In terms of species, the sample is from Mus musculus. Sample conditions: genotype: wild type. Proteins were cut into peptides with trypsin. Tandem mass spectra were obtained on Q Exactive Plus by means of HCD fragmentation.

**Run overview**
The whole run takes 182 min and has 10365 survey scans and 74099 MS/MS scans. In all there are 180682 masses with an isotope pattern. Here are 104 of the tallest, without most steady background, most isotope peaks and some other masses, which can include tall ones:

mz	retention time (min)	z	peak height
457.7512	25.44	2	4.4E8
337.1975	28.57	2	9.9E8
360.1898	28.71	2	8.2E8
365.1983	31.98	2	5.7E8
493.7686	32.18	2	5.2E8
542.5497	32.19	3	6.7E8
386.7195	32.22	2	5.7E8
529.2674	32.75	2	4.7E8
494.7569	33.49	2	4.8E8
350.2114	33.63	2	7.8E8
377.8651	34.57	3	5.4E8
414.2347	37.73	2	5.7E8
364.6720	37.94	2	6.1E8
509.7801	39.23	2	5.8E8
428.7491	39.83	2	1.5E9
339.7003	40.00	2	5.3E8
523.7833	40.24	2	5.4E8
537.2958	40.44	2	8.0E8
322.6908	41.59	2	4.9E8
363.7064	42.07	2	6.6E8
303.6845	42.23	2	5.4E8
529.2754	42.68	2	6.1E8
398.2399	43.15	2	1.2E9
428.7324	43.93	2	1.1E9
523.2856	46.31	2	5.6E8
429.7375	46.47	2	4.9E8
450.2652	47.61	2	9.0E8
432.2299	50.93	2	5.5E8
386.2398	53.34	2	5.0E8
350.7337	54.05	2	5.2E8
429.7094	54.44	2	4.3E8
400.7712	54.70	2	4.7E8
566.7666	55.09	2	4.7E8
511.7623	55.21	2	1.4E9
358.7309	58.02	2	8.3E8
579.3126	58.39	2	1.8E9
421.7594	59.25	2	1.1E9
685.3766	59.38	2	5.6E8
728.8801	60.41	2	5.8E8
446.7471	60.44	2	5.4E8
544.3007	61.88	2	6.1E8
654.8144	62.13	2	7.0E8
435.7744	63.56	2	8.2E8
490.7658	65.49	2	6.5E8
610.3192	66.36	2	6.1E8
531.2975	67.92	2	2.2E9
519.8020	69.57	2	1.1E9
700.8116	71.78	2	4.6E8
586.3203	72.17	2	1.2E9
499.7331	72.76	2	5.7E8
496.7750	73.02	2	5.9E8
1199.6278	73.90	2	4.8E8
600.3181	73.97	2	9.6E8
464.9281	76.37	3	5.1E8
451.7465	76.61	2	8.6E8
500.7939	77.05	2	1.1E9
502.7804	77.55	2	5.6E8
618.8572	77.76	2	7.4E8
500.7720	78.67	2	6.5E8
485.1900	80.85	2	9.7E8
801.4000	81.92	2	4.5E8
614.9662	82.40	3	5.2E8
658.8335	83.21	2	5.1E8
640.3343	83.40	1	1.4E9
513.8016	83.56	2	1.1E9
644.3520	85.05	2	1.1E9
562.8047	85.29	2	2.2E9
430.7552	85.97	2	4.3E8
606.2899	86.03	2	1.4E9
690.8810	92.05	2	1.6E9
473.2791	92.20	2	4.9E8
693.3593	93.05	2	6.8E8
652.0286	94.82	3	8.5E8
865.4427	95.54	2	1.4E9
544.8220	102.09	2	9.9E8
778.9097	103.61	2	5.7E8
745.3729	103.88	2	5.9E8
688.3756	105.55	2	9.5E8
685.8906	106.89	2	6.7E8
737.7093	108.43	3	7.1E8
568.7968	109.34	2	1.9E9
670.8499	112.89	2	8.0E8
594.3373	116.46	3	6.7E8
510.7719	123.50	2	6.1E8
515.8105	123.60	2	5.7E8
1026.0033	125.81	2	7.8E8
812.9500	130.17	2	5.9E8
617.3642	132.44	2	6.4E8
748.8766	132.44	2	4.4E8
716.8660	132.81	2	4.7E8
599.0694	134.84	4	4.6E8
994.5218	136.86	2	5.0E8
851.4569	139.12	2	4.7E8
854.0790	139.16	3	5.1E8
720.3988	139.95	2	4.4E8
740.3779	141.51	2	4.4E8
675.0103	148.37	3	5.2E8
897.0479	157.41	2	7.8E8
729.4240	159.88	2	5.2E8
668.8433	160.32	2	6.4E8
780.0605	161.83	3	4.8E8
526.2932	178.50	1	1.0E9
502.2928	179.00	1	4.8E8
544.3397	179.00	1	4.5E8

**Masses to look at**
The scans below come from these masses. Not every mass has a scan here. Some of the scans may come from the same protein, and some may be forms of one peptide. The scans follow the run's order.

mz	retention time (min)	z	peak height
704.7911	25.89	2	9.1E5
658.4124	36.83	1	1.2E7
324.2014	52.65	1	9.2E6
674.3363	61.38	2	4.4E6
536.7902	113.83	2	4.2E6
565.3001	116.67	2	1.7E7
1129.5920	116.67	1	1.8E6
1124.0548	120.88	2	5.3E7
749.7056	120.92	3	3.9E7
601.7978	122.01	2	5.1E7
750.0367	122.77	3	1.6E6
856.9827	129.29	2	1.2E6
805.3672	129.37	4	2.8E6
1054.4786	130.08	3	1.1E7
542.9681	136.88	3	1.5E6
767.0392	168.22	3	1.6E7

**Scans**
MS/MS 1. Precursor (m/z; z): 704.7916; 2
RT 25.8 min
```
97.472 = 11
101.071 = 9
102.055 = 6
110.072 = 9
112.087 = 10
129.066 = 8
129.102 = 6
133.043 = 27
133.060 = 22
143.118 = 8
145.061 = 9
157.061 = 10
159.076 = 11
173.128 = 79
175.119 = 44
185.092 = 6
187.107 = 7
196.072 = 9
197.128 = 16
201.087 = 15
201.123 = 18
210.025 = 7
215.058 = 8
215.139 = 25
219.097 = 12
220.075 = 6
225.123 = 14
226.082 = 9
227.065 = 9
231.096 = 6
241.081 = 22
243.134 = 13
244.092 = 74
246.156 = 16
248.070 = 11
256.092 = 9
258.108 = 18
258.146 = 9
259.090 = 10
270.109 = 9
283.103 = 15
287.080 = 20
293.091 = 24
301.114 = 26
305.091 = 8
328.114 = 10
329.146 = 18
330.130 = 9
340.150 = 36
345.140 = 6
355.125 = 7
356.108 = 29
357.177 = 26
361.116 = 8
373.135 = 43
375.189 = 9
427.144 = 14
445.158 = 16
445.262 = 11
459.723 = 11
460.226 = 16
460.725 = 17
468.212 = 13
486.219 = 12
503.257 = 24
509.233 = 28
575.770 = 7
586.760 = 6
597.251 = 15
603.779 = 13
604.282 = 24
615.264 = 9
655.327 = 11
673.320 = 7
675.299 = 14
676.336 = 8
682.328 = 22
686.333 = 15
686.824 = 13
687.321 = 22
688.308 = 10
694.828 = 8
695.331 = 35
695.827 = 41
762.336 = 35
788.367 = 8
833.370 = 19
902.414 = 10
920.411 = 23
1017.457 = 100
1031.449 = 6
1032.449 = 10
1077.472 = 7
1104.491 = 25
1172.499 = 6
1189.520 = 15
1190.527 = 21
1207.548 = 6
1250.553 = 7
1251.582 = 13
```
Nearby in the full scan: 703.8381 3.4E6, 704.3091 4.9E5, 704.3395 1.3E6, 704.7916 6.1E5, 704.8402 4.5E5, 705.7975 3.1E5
Hits:
1. GSC(cam)SPSASGDAGEAR, 99%
Source protein: Methionine--tRNA ligase, mitochondrial (Mars2, Q499X9)
Peak assignments: 102.06 -> imm E, 112.09 -> imm R-NH3, 133.04 -> imm C(cam), 145.06 -> b2, 175.12 -> y1, 244.09 -> int(GDA), 246.16 -> y2, 258.11 -> int(AGE), 287.08 -> b3-H2O, 301.11 -> int(GDAG), 305.09 -> b3, 329.15 -> int(AGEA), 373.14 -> int(DAGE), 503.26 -> y5, 509.23 -> y11++, 675.30 -> y7, 762.34 -> y8, 833.37 -> y9, 920.41 -> y10, 1017.46 -> y11, 1104.49 -> y12

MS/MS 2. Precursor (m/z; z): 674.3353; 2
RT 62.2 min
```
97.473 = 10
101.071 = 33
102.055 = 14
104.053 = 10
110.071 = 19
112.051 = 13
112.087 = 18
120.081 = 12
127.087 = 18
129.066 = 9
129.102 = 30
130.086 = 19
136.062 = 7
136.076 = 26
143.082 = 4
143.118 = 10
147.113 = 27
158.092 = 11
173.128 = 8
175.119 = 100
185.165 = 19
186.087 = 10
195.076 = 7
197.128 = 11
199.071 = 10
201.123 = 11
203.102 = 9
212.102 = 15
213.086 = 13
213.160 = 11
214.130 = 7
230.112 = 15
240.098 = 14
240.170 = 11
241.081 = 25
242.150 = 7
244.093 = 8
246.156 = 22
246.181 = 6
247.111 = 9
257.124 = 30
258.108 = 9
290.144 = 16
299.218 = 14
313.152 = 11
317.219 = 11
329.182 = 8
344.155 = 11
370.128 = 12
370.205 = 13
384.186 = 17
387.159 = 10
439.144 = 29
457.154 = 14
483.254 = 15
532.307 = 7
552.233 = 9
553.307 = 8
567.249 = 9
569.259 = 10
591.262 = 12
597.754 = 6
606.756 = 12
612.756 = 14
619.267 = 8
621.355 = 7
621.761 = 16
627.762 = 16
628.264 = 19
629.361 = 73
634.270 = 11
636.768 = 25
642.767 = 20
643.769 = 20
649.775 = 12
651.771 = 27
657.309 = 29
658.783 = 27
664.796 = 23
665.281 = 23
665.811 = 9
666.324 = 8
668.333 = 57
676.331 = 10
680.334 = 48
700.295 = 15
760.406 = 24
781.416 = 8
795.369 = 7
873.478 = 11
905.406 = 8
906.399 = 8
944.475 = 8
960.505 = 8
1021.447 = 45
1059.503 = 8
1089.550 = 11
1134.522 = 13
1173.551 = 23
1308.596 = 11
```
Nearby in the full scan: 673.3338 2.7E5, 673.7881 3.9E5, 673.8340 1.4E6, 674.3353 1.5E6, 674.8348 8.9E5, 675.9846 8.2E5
Hits:
1. (cam)-RLPEDLYNDR, 90%
Source protein: Cytochrome b-c1 complex subunit 7 (Uqcrb, Q9D855)
Peak assignments: 102.06 -> imm E, 112.09 -> imm R-NH3, 136.08 -> imm Y, 158.09 -> y1-NH3, 175.12 -> y1, 214.13 -> b1, 290.14 -> y2, 299.22 -> a2, 387.16 -> y3-NH3, 553.31 -> b4, 567.25 -> y4, 665.81 -> prec-NH3++, 668.33 -> b5, 680.33 -> y5, 781.42 -> b6, 795.37 -> y6, 906.40 -> y7-H2O, 944.48 -> b7, 1021.45 -> y8, 1134.52 -> y9, 1173.55 -> b9

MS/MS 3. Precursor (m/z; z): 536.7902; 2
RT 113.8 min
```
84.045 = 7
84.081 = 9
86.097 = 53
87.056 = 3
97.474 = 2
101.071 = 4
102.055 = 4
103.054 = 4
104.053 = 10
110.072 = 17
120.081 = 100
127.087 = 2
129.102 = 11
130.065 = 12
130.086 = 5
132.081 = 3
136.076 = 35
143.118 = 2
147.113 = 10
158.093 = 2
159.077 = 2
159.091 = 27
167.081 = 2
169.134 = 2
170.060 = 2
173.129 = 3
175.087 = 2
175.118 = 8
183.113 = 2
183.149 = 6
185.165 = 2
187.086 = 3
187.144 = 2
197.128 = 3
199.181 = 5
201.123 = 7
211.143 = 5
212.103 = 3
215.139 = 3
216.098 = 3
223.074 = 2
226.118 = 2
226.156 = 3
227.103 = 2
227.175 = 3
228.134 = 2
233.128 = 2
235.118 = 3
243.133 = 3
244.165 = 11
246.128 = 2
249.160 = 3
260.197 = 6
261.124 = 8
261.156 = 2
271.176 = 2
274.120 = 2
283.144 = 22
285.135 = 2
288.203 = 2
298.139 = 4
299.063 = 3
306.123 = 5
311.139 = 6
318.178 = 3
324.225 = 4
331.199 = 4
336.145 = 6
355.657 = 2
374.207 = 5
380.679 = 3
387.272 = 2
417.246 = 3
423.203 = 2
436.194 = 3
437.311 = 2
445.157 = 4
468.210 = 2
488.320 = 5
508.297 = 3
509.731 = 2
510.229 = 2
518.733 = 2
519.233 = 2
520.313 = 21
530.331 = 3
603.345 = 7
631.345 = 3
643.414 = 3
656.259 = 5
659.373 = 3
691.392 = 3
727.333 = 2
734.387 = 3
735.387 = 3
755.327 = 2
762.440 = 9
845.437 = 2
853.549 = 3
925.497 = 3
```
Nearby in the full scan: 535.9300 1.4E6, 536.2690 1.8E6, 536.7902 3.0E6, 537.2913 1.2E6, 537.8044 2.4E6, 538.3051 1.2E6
Hits:
1. FYLEPYLK, 99%
Source protein: Cytochrome b-c1 complex subunit 7 (Uqcrb, Q9D855)
Peak assignments: 84.05 -> imm E-H2O, 84.08 -> imm K-NH3, 86.10 -> imm L/I, 102.06 -> imm E, 120.08 -> imm F, 129.10 -> y1-H2O, 130.09 -> y1-NH3, 136.08 -> imm Y, 147.11 -> y1, 215.14 -> int(LE-CO), 227.10 -> int(EP), 233.13 -> int(PY-CO), 243.13 -> int(LE), 260.20 -> y2, 261.12 -> int(PY), 283.14 -> a2, 311.14 -> b2, 374.21 -> int(PYL), 520.31 -> y4, 631.35 -> y5-H2O, 762.44 -> y6, 925.50 -> y7

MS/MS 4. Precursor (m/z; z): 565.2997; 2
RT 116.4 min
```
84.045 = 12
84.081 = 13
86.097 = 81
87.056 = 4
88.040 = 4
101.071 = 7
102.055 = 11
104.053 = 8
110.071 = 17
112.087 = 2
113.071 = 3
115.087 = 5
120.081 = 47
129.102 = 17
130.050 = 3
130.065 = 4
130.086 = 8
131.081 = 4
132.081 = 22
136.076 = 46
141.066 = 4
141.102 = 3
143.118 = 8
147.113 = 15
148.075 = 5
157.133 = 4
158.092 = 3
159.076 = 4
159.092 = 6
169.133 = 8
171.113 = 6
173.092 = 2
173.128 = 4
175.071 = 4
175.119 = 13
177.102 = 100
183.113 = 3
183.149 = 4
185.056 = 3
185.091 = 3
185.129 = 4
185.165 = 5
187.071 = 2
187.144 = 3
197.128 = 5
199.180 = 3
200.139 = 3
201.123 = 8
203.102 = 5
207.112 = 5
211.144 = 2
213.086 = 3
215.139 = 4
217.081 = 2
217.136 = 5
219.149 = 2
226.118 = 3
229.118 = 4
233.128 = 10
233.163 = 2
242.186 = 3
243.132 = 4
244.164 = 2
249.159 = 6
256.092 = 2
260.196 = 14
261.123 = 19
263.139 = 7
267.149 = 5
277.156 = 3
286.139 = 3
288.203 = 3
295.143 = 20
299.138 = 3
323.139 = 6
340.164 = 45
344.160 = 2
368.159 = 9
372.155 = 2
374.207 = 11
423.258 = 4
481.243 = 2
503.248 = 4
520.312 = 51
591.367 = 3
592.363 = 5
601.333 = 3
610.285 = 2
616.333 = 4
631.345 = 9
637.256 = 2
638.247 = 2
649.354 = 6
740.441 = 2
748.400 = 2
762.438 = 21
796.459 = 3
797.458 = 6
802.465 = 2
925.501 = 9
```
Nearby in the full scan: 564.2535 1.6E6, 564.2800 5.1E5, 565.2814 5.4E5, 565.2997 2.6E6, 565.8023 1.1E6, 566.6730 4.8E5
Compared with scan 3, this peptide measures about 57.02 Da heavier. Shared peaks include scan 3's y1, y2, y4, y6 and y7. Moved by the same mass: that scan's b2 to 368.16.
Hits:
1. (cam)-FYLEPYLK, 90%
Source protein: Cytochrome b-c1 complex subunit 7 (Uqcrb, Q9D855)
Peak assignments: 84.05 -> imm E-H2O, 84.08 -> imm K-NH3, 86.10 -> imm L/I, 102.06 -> imm E, 120.08 -> imm F, 129.10 -> y1-H2O, 130.09 -> y1-NH3, 136.08 -> imm Y, 147.11 -> y1, 177.10 -> a1, 215.14 -> int(LE-CO), 233.13 -> int(PY-CO), 242.19 -> y2-H2O, 243.13 -> int(LE), 249.16 -> int(YL-CO), 260.20 -> y2, 261.12 -> int(PY), 277.16 -> int(YL), 340.16 -> a2, 368.16 -> b2, 374.21 -> int(PYL), 423.26 -> y3, 481.24 -> b3, 503.25 -> int(YLEP), 520.31 -> y4, 610.29 -> b4, 631.35 -> y5-H2O, 649.35 -> y5, 762.44 -> y6, 925.50 -> y7

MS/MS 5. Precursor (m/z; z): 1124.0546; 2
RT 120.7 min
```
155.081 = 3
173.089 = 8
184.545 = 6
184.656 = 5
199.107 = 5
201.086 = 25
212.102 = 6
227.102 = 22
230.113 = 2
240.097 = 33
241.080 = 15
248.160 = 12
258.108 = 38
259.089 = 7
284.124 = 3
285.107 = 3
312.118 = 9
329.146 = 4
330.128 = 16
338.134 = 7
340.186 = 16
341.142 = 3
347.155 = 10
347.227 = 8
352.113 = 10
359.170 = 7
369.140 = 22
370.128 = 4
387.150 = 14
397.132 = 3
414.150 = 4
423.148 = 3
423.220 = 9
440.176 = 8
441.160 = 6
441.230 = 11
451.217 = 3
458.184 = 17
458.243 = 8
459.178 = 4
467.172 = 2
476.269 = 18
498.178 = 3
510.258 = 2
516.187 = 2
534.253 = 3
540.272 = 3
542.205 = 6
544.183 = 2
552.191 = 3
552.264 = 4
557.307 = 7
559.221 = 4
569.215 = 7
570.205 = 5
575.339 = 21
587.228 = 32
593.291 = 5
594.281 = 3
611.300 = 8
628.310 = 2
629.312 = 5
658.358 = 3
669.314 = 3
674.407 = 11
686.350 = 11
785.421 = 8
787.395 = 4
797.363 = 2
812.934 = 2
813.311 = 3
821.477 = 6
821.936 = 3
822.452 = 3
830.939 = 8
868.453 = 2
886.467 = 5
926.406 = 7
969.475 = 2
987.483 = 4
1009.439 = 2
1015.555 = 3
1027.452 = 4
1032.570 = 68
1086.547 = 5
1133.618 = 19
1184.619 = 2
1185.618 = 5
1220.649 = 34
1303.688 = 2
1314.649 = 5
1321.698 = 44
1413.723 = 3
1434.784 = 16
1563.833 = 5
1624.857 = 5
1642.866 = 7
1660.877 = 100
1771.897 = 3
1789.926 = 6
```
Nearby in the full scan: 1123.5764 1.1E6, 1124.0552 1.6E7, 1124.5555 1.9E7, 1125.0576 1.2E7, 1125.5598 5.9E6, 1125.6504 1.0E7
Hits:
1. AEEQEPELTSTPNFVVEVTK, 99%
Source protein: Complement component 1 Q subcomponent-binding protein, mitochondrial (C1qbp, Q8R5L1)
Peak assignments: 173.09 -> a2, 199.11 -> int(TP), 201.09 -> b2, 212.10 -> int(PN), 227.10 -> int(EP), 230.11 -> int(EQ-CO), 240.10 -> int(EQ-H2O), 241.08 -> int(EE-H2O), 248.16 -> y2, 258.11 -> int(EQ), 259.09 -> int(EE), 312.12 -> b3-H2O, 330.13 -> b3, 340.19 -> int(PEL), 347.23 -> y3, 359.17 -> int(PNF), 369.14 -> int(EEQ-H2O), 387.15 -> int(EEQ), 440.18 -> b4-H2O, 441.16 -> b4-NH3, 441.23 -> int(PELT), 458.18 -> b4, 476.27 -> y4, 557.31 -> int(PNFVV), 569.22 -> b5-H2O, 570.21 -> b5-NH3, 575.34 -> y5, 587.23 -> b5, 629.31 -> int(PELTST), 674.41 -> y6, 686.35 -> int(PNFVVE), 821.48 -> y7, 821.94 -> y15-H2O++, 830.94 -> y15++, 926.41 -> b8, 1009.44 -> b9-H2O, 1027.45 -> b9, 1032.57 -> y9, 1133.62 -> y10, 1220.65 -> y11, 1303.69 -> y12-H2O, 1321.70 -> y12, 1434.78 -> y13, 1563.83 -> y14, 1642.87 -> y15-H2O, 1660.88 -> y15, 1771.90 -> y16-H2O, 1789.93 -> y16

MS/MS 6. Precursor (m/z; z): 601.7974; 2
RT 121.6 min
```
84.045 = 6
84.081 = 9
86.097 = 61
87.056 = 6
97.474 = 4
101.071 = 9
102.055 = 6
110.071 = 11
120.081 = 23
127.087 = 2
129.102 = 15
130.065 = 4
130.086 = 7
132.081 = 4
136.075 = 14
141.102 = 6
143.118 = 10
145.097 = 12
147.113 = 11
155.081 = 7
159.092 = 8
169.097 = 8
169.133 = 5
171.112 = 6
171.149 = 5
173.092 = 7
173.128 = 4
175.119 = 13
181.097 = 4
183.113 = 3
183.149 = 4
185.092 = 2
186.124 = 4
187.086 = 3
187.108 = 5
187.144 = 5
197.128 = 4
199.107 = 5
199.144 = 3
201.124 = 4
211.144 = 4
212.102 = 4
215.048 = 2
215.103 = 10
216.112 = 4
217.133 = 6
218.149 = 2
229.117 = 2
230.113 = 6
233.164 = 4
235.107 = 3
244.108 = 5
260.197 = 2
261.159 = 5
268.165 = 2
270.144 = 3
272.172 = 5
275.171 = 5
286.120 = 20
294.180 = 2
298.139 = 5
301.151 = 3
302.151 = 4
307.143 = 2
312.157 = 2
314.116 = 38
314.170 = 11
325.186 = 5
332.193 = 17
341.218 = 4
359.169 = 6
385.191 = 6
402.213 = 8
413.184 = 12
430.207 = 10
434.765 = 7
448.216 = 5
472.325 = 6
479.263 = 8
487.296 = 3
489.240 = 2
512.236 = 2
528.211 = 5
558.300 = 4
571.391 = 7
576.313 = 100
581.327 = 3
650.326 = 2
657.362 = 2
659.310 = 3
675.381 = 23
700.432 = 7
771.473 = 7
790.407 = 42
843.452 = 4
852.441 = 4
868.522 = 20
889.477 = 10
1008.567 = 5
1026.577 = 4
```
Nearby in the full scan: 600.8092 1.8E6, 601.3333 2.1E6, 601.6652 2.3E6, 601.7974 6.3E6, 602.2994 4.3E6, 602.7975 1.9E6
Hits: no confident match

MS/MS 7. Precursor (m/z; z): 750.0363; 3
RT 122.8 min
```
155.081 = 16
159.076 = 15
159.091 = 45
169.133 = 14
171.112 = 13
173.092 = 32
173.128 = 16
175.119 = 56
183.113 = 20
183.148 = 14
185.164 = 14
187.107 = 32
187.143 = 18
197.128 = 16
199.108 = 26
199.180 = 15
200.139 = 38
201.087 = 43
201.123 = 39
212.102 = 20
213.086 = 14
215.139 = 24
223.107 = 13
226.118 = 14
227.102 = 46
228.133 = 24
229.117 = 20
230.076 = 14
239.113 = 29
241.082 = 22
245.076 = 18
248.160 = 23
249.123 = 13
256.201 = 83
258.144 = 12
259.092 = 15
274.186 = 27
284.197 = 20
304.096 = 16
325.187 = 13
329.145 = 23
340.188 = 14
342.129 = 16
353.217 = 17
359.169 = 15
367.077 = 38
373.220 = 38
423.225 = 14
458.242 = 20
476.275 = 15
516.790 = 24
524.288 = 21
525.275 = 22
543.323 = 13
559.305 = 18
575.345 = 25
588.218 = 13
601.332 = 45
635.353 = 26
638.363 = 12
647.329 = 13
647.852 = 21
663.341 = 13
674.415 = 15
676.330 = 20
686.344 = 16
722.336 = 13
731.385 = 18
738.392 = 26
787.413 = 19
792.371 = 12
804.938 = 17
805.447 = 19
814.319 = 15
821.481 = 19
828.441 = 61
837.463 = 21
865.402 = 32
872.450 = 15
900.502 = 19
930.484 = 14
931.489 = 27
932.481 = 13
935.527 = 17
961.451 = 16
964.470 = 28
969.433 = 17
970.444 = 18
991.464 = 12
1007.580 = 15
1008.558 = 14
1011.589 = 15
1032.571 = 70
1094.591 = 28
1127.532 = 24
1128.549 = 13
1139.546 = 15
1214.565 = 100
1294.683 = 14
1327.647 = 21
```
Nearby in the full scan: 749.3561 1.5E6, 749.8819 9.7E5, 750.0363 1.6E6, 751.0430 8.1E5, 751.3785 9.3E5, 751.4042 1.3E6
Relative to scan 5, the neutral mass is about 0.99 Da heavier. The peaks in common include scan 5's b2, y2, y4, y5, y6, y7 and y9. Moved by the same mass: scan 5's b5 to 588.22.
Hits:
1. AEEQ(deam)EPELTSTPNFVVEVTK, 85%
2. other, 15%
Source protein: Complement component 1 Q subcomponent-binding protein, mitochondrial (C1qbp, Q8R5L1)
Peak assignments: 173.09 -> a2, 201.09 -> b2, 248.16 -> y2, 476.28 -> y4, 516.79 -> y9++, 575.35 -> y5, 588.22 -> b5, 674.42 -> y6, 814.32 -> b7, 821.48 -> y7, 935.53 -> y8, 1032.57 -> y9

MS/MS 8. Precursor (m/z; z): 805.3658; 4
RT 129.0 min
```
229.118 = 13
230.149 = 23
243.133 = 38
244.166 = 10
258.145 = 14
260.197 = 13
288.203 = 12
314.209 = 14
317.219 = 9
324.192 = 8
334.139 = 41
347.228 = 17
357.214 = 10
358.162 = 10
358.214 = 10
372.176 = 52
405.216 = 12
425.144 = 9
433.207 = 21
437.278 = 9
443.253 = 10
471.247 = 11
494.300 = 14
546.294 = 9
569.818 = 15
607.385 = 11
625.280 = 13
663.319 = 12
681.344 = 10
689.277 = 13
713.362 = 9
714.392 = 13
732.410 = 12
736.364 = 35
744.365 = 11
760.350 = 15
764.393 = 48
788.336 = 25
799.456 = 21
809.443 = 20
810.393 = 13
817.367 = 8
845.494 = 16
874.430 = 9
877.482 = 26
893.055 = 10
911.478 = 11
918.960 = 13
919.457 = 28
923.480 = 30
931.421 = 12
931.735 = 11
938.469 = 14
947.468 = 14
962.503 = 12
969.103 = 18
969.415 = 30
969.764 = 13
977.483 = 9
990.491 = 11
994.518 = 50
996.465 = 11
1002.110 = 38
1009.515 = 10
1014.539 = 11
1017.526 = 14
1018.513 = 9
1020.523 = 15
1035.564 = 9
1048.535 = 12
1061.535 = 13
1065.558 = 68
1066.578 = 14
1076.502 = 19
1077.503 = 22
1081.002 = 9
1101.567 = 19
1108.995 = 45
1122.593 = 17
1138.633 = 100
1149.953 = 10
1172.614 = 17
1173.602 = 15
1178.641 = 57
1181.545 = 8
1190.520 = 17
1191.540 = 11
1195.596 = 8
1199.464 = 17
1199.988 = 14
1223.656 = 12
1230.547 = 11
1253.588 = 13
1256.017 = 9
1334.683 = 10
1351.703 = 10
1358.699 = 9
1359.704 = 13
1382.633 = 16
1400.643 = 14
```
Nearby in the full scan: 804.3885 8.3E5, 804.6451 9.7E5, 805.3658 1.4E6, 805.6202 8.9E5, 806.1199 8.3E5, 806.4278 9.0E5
Hits:
1. TLVLDC(cam)HYPEDEIGH(cam)EDEAESDIFSIK, 45%
2. TLVLDC(cam)HYPE(cam)DEIGHEDEAESDIFSIK, 10%
3. TLVLDC(cam)HYPEDE(cam)IGHEDEAESDIFSIK, 10%
4. TLVLDC(cam)HYPED(cam)EIGHEDEAESDIFSIK, 5%
5. other, 30%
Source protein: Complement component 1 Q subcomponent-binding protein, mitochondrial (C1qbp, Q8R5L1), if the peptide is right
Peak assignments, assuming the first: 260.20 -> y2, 314.21 -> b3, 347.23 -> y3, 494.30 -> y4, 607.39 -> y5, 809.44 -> y7, 817.37 -> y14++, 893.06 -> y22+++, 938.47 -> y8, 969.10 -> y24+++, 1002.11 -> y25+++, 1009.52 -> y9, 1109.00 -> y19++, 1181.55 -> y20-H2O++, 1190.52 -> y20++, 1253.59 -> y11, 1382.63 -> y12

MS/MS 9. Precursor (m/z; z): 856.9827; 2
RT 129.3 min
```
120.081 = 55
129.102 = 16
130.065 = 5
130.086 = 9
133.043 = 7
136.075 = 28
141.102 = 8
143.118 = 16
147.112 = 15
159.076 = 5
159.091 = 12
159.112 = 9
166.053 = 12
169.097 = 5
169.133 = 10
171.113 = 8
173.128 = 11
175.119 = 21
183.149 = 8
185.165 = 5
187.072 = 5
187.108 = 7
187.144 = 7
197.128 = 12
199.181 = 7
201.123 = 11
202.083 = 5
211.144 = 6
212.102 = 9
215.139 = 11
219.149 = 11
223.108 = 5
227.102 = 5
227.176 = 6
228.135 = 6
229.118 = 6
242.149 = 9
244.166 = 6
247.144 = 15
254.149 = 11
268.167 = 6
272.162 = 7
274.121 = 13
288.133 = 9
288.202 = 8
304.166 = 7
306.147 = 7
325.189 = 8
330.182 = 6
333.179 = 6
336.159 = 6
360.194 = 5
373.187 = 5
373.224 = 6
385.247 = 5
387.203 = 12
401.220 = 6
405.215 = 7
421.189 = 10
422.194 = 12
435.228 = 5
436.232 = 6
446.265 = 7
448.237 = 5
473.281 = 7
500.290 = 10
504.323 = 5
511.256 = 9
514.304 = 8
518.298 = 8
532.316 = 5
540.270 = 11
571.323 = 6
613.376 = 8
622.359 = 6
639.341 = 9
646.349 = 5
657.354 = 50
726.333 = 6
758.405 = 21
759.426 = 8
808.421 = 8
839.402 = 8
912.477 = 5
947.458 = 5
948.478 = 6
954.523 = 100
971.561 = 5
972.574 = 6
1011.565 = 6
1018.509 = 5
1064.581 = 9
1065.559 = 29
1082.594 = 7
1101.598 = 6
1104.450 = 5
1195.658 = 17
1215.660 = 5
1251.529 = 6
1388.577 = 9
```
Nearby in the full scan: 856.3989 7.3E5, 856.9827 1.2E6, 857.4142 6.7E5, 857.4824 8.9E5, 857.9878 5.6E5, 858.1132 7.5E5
Hits:
1. VFGTLLQPVTPNLADK, 99%
Source protein: Methionine--tRNA ligase, mitochondrial (Mars2, Q499X9)
Peak assignments: 120.08 -> imm F, 129.10 -> y1-H2O, 130.09 -> y1-NH3, 147.11 -> y1, 159.08 -> int(GT), 169.13 -> int(PV-CO), 173.13 -> int(VT-CO), 187.07 -> int(AD), 187.14 -> int(TL-CO), 197.13 -> int(PV), 199.18 -> int(LL-CO), 201.12 -> int(VT), 212.10 -> int(PN), 215.14 -> int(TL), 219.15 -> a2, 227.18 -> int(LL), 228.14 -> int(NL), 242.15 -> int(LQ), 247.14 -> b2, 254.15 -> int(GTL-H2O), 272.16 -> int(GTL), 288.13 -> int(FGT-H2O), 304.17 -> b3, 306.15 -> int(FGT), 325.19 -> int(QPV), 333.18 -> y3, 385.25 -> int(GTLL), 387.20 -> b4-H2O, 405.22 -> b4, 446.27 -> y4, 500.29 -> b5-H2O, 518.30 -> b5, 613.38 -> b6-H2O, 622.36 -> int(PVTPNL), 639.34 -> y6-H2O, 657.35 -> y6, 758.41 -> y7, 759.43 -> b7, 954.52 -> y9, 1064.58 -> y10-H2O, 1065.56 -> y10-NH3, 1082.59 -> y10, 1195.66 -> y11

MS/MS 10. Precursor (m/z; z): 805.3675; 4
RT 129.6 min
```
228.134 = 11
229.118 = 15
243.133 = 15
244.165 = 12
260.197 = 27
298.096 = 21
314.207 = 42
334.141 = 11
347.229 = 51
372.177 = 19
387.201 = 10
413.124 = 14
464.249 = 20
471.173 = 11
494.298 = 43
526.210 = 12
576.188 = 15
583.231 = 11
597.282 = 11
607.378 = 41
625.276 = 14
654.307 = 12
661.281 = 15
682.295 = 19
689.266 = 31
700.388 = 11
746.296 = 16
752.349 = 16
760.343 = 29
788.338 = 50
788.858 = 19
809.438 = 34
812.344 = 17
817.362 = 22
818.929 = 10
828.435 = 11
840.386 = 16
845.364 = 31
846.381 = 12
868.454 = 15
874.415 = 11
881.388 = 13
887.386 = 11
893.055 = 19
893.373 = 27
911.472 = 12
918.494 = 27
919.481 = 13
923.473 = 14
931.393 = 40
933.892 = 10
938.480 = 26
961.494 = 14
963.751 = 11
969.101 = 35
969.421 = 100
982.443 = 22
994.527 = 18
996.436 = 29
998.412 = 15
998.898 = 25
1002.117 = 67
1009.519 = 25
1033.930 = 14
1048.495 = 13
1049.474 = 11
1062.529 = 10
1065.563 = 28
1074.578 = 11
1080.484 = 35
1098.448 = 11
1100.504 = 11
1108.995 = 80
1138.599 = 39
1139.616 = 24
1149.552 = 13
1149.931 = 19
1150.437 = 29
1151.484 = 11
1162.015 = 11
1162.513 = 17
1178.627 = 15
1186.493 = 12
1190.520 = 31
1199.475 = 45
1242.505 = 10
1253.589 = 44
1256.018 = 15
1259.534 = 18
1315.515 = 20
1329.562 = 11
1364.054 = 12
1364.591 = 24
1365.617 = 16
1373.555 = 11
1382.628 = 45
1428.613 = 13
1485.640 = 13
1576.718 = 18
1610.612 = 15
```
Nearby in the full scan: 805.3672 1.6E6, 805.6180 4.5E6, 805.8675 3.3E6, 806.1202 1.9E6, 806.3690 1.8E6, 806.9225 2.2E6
Hits:
1. TLVLDC(cam)H(cam)YPEDEIGHEDEAESDIFSIK, 45%
2. TLVLDC(cam)HYPEDEIGH(cam)EDEAESDIFSIK, 10%
3. other, 45%
Source protein: Complement component 1 Q subcomponent-binding protein, mitochondrial (C1qbp, Q8R5L1), if the peptide is right
Peak assignments, assuming the first: 260.20 -> y2, 314.21 -> b3, 347.23 -> y3, 471.17 -> int(PEDE), 494.30 -> y4, 583.23 -> int(LDC(cam)H(cam)), 607.38 -> y5, 760.34 -> y13++, 788.86 -> y14++, 809.44 -> y7, 893.06 -> y22+++, 931.39 -> y23+++, 938.48 -> y8, 1002.12 -> y25+++, 1009.52 -> y9, 1080.48 -> y19++, 1162.02 -> y20++, 1162.51 -> y20++ 13C, 1253.59 -> y11, 1365.62 -> y12-NH3, 1382.63 -> y12, 1576.72 -> y14

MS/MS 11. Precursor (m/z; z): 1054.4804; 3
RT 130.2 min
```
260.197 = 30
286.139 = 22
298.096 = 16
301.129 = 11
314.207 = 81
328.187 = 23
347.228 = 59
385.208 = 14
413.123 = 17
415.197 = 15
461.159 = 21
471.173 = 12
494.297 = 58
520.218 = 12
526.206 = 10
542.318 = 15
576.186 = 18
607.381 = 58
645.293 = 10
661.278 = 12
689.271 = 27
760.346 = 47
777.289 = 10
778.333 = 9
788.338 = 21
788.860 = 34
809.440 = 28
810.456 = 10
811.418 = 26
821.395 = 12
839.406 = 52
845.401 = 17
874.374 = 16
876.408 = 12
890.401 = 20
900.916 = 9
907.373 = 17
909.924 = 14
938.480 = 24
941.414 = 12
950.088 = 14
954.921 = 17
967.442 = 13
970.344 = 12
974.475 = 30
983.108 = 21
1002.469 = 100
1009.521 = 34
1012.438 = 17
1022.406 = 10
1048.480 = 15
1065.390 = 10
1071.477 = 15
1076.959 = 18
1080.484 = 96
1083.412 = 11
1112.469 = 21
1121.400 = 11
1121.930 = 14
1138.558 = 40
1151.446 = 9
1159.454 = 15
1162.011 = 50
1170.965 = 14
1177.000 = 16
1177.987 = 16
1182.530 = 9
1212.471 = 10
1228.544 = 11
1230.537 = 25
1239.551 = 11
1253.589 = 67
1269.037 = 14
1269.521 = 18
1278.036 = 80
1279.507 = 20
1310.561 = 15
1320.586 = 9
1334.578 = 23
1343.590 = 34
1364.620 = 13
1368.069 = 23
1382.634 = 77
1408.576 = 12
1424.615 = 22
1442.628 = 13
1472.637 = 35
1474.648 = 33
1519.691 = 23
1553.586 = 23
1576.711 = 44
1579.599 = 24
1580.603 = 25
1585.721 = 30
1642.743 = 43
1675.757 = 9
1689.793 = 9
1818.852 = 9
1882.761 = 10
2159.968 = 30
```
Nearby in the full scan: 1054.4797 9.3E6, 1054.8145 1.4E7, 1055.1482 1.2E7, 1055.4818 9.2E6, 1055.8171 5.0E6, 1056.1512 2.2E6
Hits:
1. TLVLDC(cam)HYPEDEIGHEDEAESDIFSIK, 99%
Source protein: Complement component 1 Q subcomponent-binding protein, mitochondrial (C1qbp, Q8R5L1)
Peak assignments: 260.20 -> y2, 298.10 -> int(C(cam)H), 301.13 -> int(HY), 314.21 -> b3, 328.19 -> int(VLD), 347.23 -> y3, 413.12 -> int(DC(cam)H), 461.16 -> int(C(cam)HY), 471.17 -> int(PEDE), 494.30 -> y4, 526.21 -> int(LDC(cam)H), 542.32 -> b5, 576.19 -> int(DC(cam)HY), 607.38 -> y5, 760.35 -> y13++, 788.86 -> y14++, 809.44 -> y7, 811.42 -> a7, 821.40 -> b7-H2O, 839.41 -> b7, 845.40 -> y15++, 890.40 -> b15++, 900.92 -> y16-H2O++, 909.92 -> y16++, 938.48 -> y8, 954.92 -> b16++, 967.44 -> y17++, 974.48 -> a8, 983.11 -> y25+++, 1002.47 -> b8, 1009.52 -> y9, 1012.44 -> b17++, 1048.48 -> prec-H2O+++, 1071.48 -> y19-H2O++, 1076.96 -> b18++, 1080.48 -> y19++, 1112.47 -> b19++, 1138.56 -> y10, 1162.01 -> y20++, 1177.00 -> b20++, 1230.54 -> y21++, 1253.59 -> y11, 1278.04 -> b22++, 1310.56 -> y22++, 1334.58 -> b23++, 1343.59 -> b11, 1364.62 -> y12-H2O, 1368.07 -> y23++, 1382.63 -> y12, 1424.62 -> y24++, 1442.63 -> b25-H2O++, 1472.64 -> b12, 1519.69 -> y13, 1576.71 -> y14, 1585.72 -> b13, 1642.74 -> b14, 1689.79 -> y15, 1818.85 -> y16, 2159.97 -> y19

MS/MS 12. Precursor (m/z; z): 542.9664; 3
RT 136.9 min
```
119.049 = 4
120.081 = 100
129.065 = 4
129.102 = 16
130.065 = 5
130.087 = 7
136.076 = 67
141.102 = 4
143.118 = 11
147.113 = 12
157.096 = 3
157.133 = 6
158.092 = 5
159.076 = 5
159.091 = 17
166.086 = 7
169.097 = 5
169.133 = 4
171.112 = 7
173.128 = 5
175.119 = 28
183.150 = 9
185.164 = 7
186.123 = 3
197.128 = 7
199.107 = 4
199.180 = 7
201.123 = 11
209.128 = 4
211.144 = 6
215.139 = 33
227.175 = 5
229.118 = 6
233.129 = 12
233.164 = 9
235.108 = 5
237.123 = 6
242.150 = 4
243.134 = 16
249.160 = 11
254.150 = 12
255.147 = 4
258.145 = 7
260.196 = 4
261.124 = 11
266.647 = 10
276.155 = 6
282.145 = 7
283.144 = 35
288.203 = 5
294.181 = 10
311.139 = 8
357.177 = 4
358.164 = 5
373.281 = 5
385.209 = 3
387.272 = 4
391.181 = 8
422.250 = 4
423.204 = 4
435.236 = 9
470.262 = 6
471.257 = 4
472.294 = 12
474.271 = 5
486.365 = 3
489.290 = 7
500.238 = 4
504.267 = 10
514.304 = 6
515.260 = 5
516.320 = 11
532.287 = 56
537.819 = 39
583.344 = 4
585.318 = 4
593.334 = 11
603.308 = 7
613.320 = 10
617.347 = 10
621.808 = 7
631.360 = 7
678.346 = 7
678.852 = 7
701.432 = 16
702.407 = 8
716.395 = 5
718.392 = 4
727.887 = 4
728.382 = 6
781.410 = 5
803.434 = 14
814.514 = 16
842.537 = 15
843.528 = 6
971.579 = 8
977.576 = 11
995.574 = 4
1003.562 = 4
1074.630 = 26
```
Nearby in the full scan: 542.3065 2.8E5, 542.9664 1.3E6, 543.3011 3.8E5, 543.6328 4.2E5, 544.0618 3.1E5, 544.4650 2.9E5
Compared with scan 3, this peptide measures about 554.31 Da heavier. The peaks in common include that scan's b2. Moved by the same mass: that scan's y1 to 701.43 (y5 here), y2 to 814.51 (y6 here), y4 to 1074.63 (y8 here).
Hits:
1. FYLEPYLK(cam)EVIR, 75%
2. other, 25%
Source protein: Cytochrome b-c1 complex subunit 7 (Uqcrb, Q9D855), if the peptide is right
Peak assignments: 120.08 -> imm F, 136.08 -> imm Y, 158.09 -> y1-NH3, 175.12 -> y1, 283.14 -> a2, 288.20 -> y2, 311.14 -> b2, 387.27 -> y3, 489.29 -> y7++, 537.82 -> y8++, 593.33 -> y9-H2O++, 701.43 -> y5, 814.51 -> y6, 977.58 -> y7, 1074.63 -> y8

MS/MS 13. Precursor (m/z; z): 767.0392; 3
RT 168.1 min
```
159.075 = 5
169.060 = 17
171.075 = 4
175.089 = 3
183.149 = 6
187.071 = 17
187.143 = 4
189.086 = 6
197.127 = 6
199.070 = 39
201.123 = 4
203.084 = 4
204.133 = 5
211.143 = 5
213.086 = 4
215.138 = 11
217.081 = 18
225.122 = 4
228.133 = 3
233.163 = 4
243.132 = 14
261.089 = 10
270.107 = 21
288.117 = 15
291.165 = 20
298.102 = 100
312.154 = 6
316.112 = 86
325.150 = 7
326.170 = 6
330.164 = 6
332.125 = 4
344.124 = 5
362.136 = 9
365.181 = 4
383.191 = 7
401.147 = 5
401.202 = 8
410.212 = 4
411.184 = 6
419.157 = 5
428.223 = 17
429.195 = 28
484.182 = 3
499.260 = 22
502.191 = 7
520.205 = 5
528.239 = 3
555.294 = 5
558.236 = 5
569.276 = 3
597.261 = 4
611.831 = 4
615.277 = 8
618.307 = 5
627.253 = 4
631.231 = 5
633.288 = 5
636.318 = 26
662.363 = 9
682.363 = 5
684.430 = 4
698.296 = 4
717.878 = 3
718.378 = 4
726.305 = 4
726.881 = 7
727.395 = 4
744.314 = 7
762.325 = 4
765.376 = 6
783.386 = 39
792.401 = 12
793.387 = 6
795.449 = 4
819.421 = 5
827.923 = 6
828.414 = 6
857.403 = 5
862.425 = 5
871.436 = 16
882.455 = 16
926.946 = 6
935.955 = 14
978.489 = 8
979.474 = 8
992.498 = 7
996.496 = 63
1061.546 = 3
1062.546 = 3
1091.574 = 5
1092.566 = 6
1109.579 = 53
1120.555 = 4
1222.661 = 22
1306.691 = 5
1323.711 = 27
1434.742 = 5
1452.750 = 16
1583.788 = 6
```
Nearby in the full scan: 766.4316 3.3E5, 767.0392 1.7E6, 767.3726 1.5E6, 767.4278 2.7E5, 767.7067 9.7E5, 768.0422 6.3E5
Hits:
1. (ac)-GSELESAMETLINVFHAHSGK, 99%
Source protein: Protein S100 (S100a1, Q91V77)
Peak assignments: 159.08 -> a2, 169.06 -> b2-H2O, 175.09 -> int(AM-CO), 187.07 -> b2, 187.14 -> int(TL-CO), 189.09 -> int(SE-CO), 197.13 -> int(TL-H2O), 199.07 -> int(SE-H2O), 203.08 -> int(AM), 204.13 -> y2, 215.14 -> int(TL), 217.08 -> int(SE), 225.12 -> int(EL-H2O), 228.13 -> int(IN), 243.13 -> int(EL), 261.09 -> int(ME), 288.12 -> a3, 291.17 -> y3, 298.10 -> b3-H2O, 312.15 -> int(SEL-H2O), 316.11 -> b3, 330.16 -> int(SEL), 332.13 -> int(AME), 344.12 -> int(MET-H2O), 362.14 -> int(MET), 383.19 -> y7-H2O++, 401.20 -> a4, 410.21 -> y4-H2O, 411.18 -> b4-H2O, 419.16 -> int(ESAM), 428.22 -> y4, 429.20 -> b4, 499.26 -> y5, 555.29 -> y10++, 558.24 -> b5, 611.83 -> y11++, 618.31 -> y6-H2O, 627.25 -> b6-H2O, 636.32 -> y6, 662.36 -> y12++, 698.30 -> b7-H2O, 717.88 -> y13-H2O++, 718.38 -> y13-H2O++ 13C, 726.88 -> y13++, 765.38 -> y7-H2O, 783.39 -> y7, 792.40 -> y14++, 827.92 -> y15++, 862.43 -> y16-H2O++, 871.44 -> y16++, 882.46 -> y8, 926.95 -> y17-H2O++, 935.96 -> y17++, 978.49 -> y9-H2O, 979.47 -> y9-NH3, 992.50 -> y18++, 996.50 -> y9, 1091.57 -> y10-H2O, 1109.58 -> y10, 1222.66 -> y11, 1306.69 -> y12-NH3, 1323.71 -> y12, 1434.74 -> y13-H2O, 1452.75 -> y13, 1583.79 -> y14

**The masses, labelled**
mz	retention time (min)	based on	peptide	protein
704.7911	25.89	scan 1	GSC(cam)SPSASGDAGEAR	Mars2
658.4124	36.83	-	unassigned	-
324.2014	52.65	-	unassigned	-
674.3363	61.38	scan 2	(cam)-RLPEDLYNDR	Uqcrb
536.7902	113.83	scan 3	FYLEPYLK	Uqcrb
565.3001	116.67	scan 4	(cam)-FYLEPYLK	Uqcrb
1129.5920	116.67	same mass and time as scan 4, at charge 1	(cam)-FYLEPYLK	Uqcrb
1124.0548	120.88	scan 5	AEEQEPELTSTPNFVVEVTK	C1qbp
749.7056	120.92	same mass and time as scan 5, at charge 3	AEEQEPELTSTPNFVVEVTK	C1qbp
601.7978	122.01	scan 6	unassigned	-
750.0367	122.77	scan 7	AEEQ(deam)EPELTSTPNFVVEVTK	C1qbp
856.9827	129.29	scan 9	VFGTLLQPVTPNLADK	Mars2
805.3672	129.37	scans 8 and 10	TLVLDC(cam)H(cam)YPEDEIGHEDEAESDIFSIK (only a guess)	C1qbp, if the peptide is right
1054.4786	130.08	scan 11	TLVLDC(cam)HYPEDEIGHEDEAESDIFSIK	C1qbp
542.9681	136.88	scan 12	FYLEPYLK(cam)EVIR (uncertain)	Uqcrb, if the peptide is right
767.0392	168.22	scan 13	(ac)-GSELESAMETLINVFHAHSGK	S100a1

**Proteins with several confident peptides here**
- Scans 1 and 9: 2 peptides of Methionine--tRNA ligase, mitochondrial (Mars2, Q499X9). These scans cover residues 23-37 and 512-527 of its 586 residues.
- Scans 2, 3 and 4: 2 peptides of Cytochrome b-c1 complex subunit 7 (Uqcrb, Q9D855). These scans cover residues 50-59 and 89-96 of its 111 residues. Scan 12 may belong here too.
- Scans 5, 7 and 11: 2 peptides of Complement component 1 Q subcomponent-binding protein, mitochondrial (C1qbp, Q8R5L1). These scans cover residues 153-172 and 178-204 of its 279 residues. Scans 8 and 10 may belong here too.